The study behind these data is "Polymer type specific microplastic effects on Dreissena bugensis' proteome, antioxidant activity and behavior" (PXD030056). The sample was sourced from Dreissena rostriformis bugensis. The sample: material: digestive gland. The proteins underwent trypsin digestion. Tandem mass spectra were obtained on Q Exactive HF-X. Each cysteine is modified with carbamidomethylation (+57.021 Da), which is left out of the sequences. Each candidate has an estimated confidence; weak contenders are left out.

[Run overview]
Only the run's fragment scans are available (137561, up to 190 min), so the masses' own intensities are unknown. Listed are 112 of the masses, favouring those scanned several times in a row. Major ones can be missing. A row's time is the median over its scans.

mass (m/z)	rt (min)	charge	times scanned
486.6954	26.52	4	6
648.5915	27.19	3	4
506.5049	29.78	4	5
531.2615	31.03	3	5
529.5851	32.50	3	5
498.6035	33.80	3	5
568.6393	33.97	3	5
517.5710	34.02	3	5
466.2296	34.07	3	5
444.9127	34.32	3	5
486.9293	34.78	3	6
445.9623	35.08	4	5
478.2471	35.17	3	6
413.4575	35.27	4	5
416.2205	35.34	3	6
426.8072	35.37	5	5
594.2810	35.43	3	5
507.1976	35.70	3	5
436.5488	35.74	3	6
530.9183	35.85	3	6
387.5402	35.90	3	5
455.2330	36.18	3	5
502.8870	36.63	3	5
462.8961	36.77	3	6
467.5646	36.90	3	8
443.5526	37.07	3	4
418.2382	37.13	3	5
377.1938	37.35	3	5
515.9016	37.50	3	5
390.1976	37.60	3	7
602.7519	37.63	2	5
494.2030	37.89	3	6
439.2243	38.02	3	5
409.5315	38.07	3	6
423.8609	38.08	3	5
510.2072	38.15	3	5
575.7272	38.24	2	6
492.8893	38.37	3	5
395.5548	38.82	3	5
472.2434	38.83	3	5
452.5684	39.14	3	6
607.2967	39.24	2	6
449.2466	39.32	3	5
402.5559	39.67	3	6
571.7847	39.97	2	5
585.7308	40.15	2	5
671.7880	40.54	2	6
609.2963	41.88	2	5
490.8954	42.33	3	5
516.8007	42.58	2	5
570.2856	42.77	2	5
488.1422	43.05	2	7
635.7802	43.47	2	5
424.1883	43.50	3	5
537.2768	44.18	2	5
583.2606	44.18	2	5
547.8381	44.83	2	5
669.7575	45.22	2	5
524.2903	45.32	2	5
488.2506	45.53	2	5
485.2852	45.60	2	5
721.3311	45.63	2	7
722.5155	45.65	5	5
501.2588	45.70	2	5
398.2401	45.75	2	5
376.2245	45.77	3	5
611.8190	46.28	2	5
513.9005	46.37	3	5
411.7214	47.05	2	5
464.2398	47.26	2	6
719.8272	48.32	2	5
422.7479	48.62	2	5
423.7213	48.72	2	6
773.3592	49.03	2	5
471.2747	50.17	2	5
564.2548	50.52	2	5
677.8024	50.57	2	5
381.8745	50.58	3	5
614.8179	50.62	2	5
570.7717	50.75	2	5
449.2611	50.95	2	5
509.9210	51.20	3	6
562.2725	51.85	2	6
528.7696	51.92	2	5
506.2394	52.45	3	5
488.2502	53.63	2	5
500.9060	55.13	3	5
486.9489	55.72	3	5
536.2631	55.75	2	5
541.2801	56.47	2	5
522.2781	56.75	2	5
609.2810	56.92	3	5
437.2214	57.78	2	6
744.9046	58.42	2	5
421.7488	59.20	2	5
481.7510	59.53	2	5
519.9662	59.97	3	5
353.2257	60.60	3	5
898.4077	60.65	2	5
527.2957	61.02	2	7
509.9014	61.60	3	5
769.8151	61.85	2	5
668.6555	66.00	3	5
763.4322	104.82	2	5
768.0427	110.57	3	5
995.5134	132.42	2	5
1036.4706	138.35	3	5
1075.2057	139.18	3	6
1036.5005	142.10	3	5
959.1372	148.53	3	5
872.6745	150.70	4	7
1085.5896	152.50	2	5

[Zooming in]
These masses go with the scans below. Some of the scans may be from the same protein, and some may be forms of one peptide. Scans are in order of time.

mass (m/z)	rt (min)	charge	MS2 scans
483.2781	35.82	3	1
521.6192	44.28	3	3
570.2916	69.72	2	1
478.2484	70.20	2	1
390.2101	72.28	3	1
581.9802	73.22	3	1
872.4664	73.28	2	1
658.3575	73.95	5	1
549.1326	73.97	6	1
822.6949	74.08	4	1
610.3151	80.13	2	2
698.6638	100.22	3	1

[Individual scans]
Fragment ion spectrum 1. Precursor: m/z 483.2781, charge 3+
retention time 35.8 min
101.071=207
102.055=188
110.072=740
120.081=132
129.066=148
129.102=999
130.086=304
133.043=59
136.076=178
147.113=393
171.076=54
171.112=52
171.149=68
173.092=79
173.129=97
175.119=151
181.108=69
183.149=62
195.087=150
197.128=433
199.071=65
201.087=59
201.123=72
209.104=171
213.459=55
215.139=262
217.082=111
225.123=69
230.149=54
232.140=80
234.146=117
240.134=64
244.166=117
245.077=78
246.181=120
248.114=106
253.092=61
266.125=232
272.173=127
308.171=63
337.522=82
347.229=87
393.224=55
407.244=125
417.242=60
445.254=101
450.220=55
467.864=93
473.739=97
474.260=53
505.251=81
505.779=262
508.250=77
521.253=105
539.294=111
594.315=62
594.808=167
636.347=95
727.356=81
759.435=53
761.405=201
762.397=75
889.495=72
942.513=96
Leading candidate: HAVVVGQYRPPPK
Match probability: 99%
Protein: rRNA 2'-O-methyltransferase fibrillarin (DPMN_058230, A0A9D4HF98, Dreissena polymorpha)
Fragment annotation:
- immonium Q, 101.071
- immonium H, 110.072
- y1-H2O, 129.102
- y1-NH3, 130.086
- immonium Y, 136.076
- y1, 147.113
- y3++, 171.112
- a2, 181.108
- b2, 209.104
- y2, 244.166
- b3, 308.171
- b4, 407.244
- int GQYR, 505.251
- b9++, 505.779
- b11-NH3++, 594.315
- y8, 942.513

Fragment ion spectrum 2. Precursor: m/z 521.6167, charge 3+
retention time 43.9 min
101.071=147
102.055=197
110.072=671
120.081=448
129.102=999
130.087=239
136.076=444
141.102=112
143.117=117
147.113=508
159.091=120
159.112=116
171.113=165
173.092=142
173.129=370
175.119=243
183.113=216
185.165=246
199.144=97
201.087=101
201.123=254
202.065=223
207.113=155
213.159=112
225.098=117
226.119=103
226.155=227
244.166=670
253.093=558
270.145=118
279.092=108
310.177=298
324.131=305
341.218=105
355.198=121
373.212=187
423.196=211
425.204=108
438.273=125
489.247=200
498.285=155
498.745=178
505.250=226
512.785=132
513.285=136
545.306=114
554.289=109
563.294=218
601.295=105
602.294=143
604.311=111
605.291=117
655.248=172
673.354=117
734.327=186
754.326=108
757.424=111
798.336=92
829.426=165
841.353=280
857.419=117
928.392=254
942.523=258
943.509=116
Relative to scan 1, this peptide measures about 115.02 Da heavier. Recurring here: that scan's y1, y2, y3++ and y8. Moved by the same mass, divided by the ion's charge: that scan's b3 to 423.196 (b4 here), b9++ to 563.294 (b10++ here).
Leading candidate: DHAVVVGQYRPPPK
Match probability: 99%
Protein: rRNA 2'-O-methyltransferase fibrillarin (DPMN_058230, A0A9D4HF98, Dreissena polymorpha)
Fragment annotation:
- immonium Q, 101.071
- immonium H, 110.072
- y1-H2O, 129.102
- y1-NH3, 130.087
- immonium Y, 136.076
- y1, 147.113
- y3++, 171.113
- a2, 225.098
- y2-H2O, 226.155
- y2, 244.166
- b2, 253.093
- b3, 324.131
- y3, 341.218
- b4, 423.196
- y4, 438.273
- int GQYR, 505.250
- y9-NH3++, 512.785
- y9-NH3++ isotope, 513.285
- b10-H2O++, 554.289
- b10++, 563.294
- y8, 942.523

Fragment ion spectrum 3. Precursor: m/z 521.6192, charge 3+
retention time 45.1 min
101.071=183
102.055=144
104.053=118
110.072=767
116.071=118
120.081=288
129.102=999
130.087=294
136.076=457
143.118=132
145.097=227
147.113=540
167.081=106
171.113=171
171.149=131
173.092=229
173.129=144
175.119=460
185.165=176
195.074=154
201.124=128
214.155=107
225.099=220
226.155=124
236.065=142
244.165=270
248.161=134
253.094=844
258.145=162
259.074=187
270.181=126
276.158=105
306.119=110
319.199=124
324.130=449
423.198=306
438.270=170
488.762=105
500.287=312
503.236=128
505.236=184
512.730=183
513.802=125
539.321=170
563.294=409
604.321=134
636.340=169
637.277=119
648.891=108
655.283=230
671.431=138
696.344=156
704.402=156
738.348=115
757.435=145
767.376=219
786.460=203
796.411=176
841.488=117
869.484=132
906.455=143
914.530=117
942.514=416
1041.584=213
The same precursor as scan 2. The peaks in common include that scan's b3, b4, b10++, y1, y2, y3++, y4 and y8.
Leading candidate: DHAVVVGQYRPPPK
Match probability: 99%
Protein: rRNA 2'-O-methyltransferase fibrillarin (DPMN_058230, A0A9D4HF98, Dreissena polymorpha)
Fragment annotation:
- immonium Q, 101.071
- immonium H, 110.072
- y1-H2O, 129.102
- y1-NH3, 130.087
- immonium Y, 136.076
- y1, 147.113
- y3++, 171.113
- a2, 225.099
- y2-H2O, 226.155
- y2, 244.165
- b2, 253.094
- int AVV, 270.181
- b3-H2O, 306.119
- b3, 324.130
- b4, 423.198
- y4, 438.270
- b10++, 563.294
- y6, 757.435
- y8, 942.514
- y9, 1041.584

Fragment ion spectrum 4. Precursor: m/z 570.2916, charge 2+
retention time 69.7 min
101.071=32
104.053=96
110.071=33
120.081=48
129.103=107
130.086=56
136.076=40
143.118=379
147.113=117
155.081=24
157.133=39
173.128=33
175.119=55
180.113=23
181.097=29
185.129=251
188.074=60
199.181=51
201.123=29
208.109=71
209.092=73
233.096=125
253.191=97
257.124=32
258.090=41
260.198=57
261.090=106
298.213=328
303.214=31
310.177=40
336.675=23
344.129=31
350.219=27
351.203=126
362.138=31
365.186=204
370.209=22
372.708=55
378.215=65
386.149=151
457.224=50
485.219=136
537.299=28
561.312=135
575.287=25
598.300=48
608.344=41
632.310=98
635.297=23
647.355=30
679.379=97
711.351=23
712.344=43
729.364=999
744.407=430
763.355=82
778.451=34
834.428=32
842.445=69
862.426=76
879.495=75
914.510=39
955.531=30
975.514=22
Leading candidate: METVAANLYK
Match probability: 99%
Protein: a variant or close relative of pyruvate dehydrogenase (acetyl-transferring) (DPMN_013173, A0A9D4S3I8, Dreissena polymorpha)
Fragment annotation:
- immonium M, 104.053
- y1-H2O, 129.103
- y1-NH3, 130.086
- immonium Y, 136.076
- y1, 147.113
- a2, 233.096
- b2, 261.090
- y2, 310.177
- b3-H2O, 344.129
- b3, 362.138
- y4, 537.299
- y5, 608.344
- y6, 679.379
- y7, 778.451
- y8, 879.495
Apparently also in the isolation window: LAIIPGGGGTQR, charge 2, m/z 570.33; its peaks: y1 175.119, b2 185.129, b3 298.213, y6 575.287, y7 632.310, y8 729.364, y9 842.445, y10 955.531

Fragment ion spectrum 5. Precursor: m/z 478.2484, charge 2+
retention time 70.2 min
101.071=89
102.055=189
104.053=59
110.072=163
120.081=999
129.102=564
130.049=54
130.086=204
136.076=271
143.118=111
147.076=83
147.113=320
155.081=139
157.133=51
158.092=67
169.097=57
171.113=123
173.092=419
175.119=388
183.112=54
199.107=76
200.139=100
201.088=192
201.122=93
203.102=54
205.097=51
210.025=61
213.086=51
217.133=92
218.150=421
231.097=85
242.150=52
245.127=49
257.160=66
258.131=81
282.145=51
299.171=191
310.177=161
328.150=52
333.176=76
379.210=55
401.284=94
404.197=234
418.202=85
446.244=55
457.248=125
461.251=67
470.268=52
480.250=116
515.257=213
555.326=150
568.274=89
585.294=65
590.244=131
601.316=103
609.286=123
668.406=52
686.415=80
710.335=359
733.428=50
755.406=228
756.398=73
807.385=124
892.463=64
Leading candidate: AEGLQFYK
Match probability: 99%
Protein: pyruvate dehydrogenase (acetyl-transferring) (DPMN_013173, A0A9D4S3I8, Dreissena polymorpha)
Fragment annotation:
- immonium Q, 101.071
- immonium E, 102.055
- immonium F, 120.081
- y1-H2O, 129.102
- y1-NH3, 130.086
- immonium Y, 136.076
- y1, 147.113
- a2, 173.092
- b2, 201.088
- int GLQ, 299.171
- y2, 310.177
- y3, 457.248
- y4-NH3, 568.274
- y4, 585.294
- y6, 755.406

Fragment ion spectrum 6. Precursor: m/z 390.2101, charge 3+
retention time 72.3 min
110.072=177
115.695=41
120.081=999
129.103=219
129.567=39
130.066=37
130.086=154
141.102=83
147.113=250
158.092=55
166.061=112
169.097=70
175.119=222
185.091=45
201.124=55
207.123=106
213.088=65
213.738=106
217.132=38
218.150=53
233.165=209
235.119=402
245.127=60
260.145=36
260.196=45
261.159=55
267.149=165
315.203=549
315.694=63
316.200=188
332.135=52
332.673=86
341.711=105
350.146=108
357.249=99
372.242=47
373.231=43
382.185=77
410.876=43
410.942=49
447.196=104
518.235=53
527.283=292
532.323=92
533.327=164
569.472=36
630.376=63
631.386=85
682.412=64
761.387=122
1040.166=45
Leading candidate: LFFPHPDPAK
Match probability: 95%
Protein: Chitin-binding type-2 domain-containing protein (DPMN_005629, A0A9D4RX10, Dreissena polymorpha)
Fragment annotation:
- immonium H, 110.072
- immonium F, 120.081
- y1-H2O, 129.103
- y1-NH3, 130.086
- int PA-CO, 141.102
- y1, 147.113
- int PA, 169.097
- int PD-CO, 185.091
- y2-NH3, 201.124
- int PH-CO, 207.123
- int PD, 213.088
- int FP-CO, 217.132
- y2, 218.150
- a2, 233.165
- int PH, 235.119
- int FP, 245.127
- b2, 261.159
- y3, 315.203
- y6++, 332.673
- int HPD, 350.146
- int FPH, 382.185
- int PHPD, 447.196
- y5, 527.283
- y7, 761.387

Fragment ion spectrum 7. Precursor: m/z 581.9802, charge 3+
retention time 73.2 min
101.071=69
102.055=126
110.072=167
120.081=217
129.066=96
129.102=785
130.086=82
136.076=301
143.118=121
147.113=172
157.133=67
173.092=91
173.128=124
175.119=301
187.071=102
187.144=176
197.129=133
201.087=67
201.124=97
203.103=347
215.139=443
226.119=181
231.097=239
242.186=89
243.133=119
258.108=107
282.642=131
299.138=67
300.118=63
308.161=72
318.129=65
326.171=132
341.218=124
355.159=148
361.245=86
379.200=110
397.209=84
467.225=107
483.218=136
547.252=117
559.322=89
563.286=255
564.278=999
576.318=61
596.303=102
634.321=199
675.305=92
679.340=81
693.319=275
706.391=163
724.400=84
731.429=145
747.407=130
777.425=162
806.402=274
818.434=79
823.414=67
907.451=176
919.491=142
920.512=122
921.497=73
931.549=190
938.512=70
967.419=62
Leading candidate: IKPQEQLTLEPYER
Match probability: 99%
Protein: rRNA 2'-O-methyltransferase fibrillarin (DPMN_058230, A0A9D4HF98, Dreissena polymorpha)
Fragment annotation:
- immonium Q, 101.071
- immonium E, 102.055
- immonium Y, 136.076
- y1, 175.119
- b2, 242.186
- y4++, 282.642
- int PQE, 355.159
- y3, 467.225
- int PQEQ, 483.218
- y4-NH3, 547.252
- y4, 564.278
- int PQEQL, 596.303
- y5-H2O, 675.305
- y5, 693.319
- b6-H2O, 706.391
- b6, 724.400
- y6, 806.402
- y7, 907.451
- b8-H2O, 920.512
- b8-NH3, 921.497

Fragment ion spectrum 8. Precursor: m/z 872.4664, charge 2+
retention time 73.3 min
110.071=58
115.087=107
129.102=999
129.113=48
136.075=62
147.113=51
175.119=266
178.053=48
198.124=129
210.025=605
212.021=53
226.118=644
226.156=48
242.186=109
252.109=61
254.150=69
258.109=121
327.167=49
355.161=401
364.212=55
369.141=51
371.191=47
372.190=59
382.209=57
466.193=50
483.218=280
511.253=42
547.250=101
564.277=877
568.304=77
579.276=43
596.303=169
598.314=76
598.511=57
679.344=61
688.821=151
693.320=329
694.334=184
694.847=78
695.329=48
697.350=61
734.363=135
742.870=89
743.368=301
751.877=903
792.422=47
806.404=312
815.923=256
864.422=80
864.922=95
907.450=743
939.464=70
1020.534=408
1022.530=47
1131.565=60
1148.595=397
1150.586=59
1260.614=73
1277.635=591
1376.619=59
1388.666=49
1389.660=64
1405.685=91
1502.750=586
The same neutral mass as scan 7, at another charge and at about the same time. The peaks in common include scan 7's b2, y1, y4, y5, y6 and y7.
Leading candidate: IKPQEQLTLEPYER
Match probability: 99%
Protein: rRNA 2'-O-methyltransferase fibrillarin (DPMN_058230, A0A9D4HF98, Dreissena polymorpha)
Fragment annotation:
- immonium R, 129.113
- immonium Y, 136.075
- y1, 175.119
- int PQ-CO, 198.124
- int PQ, 226.118
- int KP, 226.156
- b2, 242.186
- int QE, 258.109
- int PQE, 355.161
- int EQL, 371.191
- int PQEQ, 483.218
- y4-NH3, 547.250
- y4, 564.277
- int PQEQL, 596.303
- y5, 693.320
- int PQEQLT, 697.350
- y12-H2O++, 742.870
- y12-NH3++, 743.368
- y12++, 751.877
- y6, 806.404
- y13++, 815.923
- y7, 907.450
- y8, 1020.534
- y9-NH3, 1131.565
- y9, 1148.595
- y10-NH3, 1260.614
- y10, 1277.635
- y11-NH3, 1388.666
- y11-NH3 isotope, 1389.660
- y11, 1405.685
- y12, 1502.750

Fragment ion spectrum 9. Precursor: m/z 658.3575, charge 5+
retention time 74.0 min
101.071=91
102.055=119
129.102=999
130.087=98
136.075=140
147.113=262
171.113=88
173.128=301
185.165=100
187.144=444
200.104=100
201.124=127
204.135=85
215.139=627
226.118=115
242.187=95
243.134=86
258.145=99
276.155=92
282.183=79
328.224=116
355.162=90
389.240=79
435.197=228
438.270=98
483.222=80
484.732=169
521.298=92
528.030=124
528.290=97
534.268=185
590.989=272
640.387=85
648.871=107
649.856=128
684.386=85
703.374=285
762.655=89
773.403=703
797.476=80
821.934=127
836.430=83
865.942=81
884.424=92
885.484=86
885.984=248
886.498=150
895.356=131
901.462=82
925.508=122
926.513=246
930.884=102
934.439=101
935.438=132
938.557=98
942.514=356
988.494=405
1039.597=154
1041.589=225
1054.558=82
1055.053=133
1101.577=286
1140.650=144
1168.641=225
Relative to scan 3, the neutral mass is about 1724.92 Da heavier. The peaks in common include scan 3's y1, y3++, y4, y8 and y9.
Leading candidate: IKPQEQLTLEPYERDHAVVVGQYRPPPK
Match probability: 90%
Protein: rRNA 2'-O-methyltransferase fibrillarin (DPMN_058230, A0A9D4HF98, Dreissena polymorpha)
Fragment annotation:
- immonium Q, 101.071
- immonium E, 102.055
- y1-H2O, 129.102
- y1-NH3, 130.087
- immonium Y, 136.075
- y1, 147.113
- y3++, 171.113
- b2, 242.187
- int LTL, 328.224
- int PQE, 355.162
- y4, 438.270
- int PQEQ, 483.222
- y9++, 521.298
- y18+++, 703.374
- y14-NH3++, 773.403
- y7, 885.484
- y8, 942.514
- y9, 1041.589
- y18++, 1054.558
- y18++ isotope, 1055.053
- y10, 1140.650

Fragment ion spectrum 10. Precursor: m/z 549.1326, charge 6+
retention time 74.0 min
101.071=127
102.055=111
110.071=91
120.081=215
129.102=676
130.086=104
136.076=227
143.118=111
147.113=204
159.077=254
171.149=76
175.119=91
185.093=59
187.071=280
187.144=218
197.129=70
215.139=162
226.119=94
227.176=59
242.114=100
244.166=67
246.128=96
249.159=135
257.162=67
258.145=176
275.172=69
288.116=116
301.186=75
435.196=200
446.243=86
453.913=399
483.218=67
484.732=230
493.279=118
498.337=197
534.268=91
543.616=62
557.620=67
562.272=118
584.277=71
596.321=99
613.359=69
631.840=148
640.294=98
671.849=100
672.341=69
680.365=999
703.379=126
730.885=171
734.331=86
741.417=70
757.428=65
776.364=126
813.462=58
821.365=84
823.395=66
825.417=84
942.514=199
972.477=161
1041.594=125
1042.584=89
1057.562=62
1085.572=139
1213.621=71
Leading candidate: IKPQEQLTLEPYERDHAVVVGQYRPPPK as its M+2 isotope
Match probability: 60%
Protein: rRNA 2'-O-methyltransferase fibrillarin (DPMN_058230, A0A9D4HF98, Dreissena polymorpha), if the peptide is right
Fragment annotation:
- immonium Q, 101.071
- immonium E, 102.055
- immonium H, 110.071
- y1-H2O, 129.102
- y1-NH3, 130.086
- immonium Y, 136.076
- y1, 147.113
- y2, 244.166
- y18+++, 703.379
- y6, 757.428
- y8, 942.514
- y9, 1041.594

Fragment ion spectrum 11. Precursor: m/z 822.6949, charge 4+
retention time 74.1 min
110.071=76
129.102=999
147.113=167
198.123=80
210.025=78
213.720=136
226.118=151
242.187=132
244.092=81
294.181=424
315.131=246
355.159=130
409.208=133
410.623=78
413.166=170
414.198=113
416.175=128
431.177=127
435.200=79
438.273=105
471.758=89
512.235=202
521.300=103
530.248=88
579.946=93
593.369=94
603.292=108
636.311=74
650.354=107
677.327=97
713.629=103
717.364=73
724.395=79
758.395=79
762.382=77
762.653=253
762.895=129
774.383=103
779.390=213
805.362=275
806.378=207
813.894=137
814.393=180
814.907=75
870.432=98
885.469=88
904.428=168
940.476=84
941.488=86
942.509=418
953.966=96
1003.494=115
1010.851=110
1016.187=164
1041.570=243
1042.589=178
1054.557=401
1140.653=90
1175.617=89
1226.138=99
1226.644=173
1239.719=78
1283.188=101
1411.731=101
The same neutral mass as scan 9, at another charge and at about the same time. Recurring here: scan 9's b2, y1, y4, y8, y9, y9++, y10 and y18++.
Leading candidate: IKPQEQLTLEPYERDHAVVVGQYRPPPK
Match probability: 90%
Protein: rRNA 2'-O-methyltransferase fibrillarin (DPMN_058230, A0A9D4HF98, Dreissena polymorpha)
Fragment annotation:
- immonium H, 110.071
- y1-H2O, 129.102
- y1, 147.113
- b2, 242.187
- int PQE, 355.159
- y4, 438.273
- y8++, 471.758
- y9++, 521.300
- b6, 724.395
- y8, 942.509
- y26+++, 1016.187
- y9, 1041.570
- y18++, 1054.557
- y10, 1140.653
- y20++, 1175.617
- y21++, 1226.138
- y21++ isotope, 1226.644
- y11, 1239.719

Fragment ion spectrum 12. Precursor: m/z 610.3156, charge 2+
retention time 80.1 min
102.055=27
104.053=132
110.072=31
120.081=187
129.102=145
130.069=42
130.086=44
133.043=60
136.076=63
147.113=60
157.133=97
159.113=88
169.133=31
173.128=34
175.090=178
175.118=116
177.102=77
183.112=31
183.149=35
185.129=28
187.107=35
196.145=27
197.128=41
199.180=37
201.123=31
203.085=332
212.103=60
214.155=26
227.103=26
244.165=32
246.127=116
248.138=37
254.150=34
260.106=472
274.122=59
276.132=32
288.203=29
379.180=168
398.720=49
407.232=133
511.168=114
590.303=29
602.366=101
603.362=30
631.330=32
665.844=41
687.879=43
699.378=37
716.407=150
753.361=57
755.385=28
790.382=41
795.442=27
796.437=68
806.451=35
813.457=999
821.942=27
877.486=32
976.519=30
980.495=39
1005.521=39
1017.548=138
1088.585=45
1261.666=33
Leading candidate: no peptide assigned

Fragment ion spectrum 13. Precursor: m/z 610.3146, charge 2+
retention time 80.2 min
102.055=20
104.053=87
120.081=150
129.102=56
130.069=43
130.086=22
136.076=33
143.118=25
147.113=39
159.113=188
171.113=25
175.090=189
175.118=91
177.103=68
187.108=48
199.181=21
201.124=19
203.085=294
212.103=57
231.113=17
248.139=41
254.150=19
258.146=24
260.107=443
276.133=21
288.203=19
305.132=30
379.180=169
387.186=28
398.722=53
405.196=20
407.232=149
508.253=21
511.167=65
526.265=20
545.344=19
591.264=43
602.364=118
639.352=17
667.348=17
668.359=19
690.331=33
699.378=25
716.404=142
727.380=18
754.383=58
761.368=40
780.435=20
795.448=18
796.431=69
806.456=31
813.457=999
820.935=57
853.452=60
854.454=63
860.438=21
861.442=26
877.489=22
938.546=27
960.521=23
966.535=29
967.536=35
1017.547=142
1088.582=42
Leading candidate: unassigned

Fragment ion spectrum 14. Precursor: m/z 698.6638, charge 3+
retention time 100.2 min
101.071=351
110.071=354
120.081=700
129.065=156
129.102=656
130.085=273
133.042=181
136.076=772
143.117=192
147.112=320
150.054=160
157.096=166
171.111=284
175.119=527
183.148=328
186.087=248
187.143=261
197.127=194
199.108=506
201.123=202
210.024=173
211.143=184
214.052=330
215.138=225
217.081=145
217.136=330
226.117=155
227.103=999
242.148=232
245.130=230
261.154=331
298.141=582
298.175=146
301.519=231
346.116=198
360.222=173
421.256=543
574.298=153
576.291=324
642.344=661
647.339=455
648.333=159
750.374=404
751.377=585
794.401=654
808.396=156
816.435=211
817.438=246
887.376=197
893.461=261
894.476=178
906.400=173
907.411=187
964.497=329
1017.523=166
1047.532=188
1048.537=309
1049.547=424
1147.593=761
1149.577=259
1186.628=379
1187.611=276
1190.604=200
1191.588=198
Leading candidate: ANCIDSTAAPEAVFASEVNK
Match probability: 99%
Protein: rRNA 2'-O-methyltransferase fibrillarin (DPMN_058230, A0A9D4HF98, Dreissena polymorpha)
Fragment annotation:
- immonium F, 120.081
- y1-H2O, 129.102
- y1-NH3, 130.085
- immonium C(cam), 133.042
- y1, 147.112
- b2, 186.087
- y2, 261.154
- b3, 346.116
- y3, 360.222
- y5, 576.291
- y6, 647.339
- y7, 794.401
- y8, 893.461
- y9, 964.497
- y11, 1190.604

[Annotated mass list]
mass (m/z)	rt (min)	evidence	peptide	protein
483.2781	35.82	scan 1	HAVVVGQYRPPPK	rRNA 2'-O-methyltransferase fibrillarin (A0A9D4HF98)
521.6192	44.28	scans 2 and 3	DHAVVVGQYRPPPK	rRNA 2'-O-methyltransferase fibrillarin (A0A9D4HF98)
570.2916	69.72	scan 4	METVAANLYK	a variant or close relative of pyruvate dehydrogenase (acetyl-transferring) (A0A9D4S3I8)
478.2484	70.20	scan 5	AEGLQFYK	pyruvate dehydrogenase (acetyl-transferring) (A0A9D4S3I8)
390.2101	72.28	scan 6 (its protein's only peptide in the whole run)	LFFPHPDPAK	Chitin-binding type-2 domain-containing protein (A0A9D4RX10) (rests on one peptide)
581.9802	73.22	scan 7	IKPQEQLTLEPYER	rRNA 2'-O-methyltransferase fibrillarin (A0A9D4HF98)
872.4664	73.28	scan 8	IKPQEQLTLEPYER	rRNA 2'-O-methyltransferase fibrillarin (A0A9D4HF98)
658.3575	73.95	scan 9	IKPQEQLTLEPYERDHAVVVGQYRPPPK	rRNA 2'-O-methyltransferase fibrillarin (A0A9D4HF98)
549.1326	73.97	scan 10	IKPQEQLTLEPYERDHAVVVGQYRPPPK as its M+2 isotope (uncertain)	rRNA 2'-O-methyltransferase fibrillarin (A0A9D4HF98), if the peptide is right
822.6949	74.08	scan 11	IKPQEQLTLEPYERDHAVVVGQYRPPPK	rRNA 2'-O-methyltransferase fibrillarin (A0A9D4HF98)
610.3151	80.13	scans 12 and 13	unassigned	-
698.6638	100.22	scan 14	ANCIDSTAAPEAVFASEVNK	rRNA 2'-O-methyltransferase fibrillarin (A0A9D4HF98)

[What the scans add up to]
- Scans 1, 2, 3, 7, 8, 9, 11 and 14: 5 peptides of rRNA 2'-O-methyltransferase fibrillarin (DPMN_058230, A0A9D4HF98, Dreissena polymorpha). These scans cover residues 293-312 and 318-345 of its 346 residues. Scan 10 may belong here too.
- Scans 4 and 5: 2 peptides of pyruvate dehydrogenase (acetyl-transferring) (DPMN_013173, A0A9D4S3I8, Dreissena polymorpha) or of its close relatives.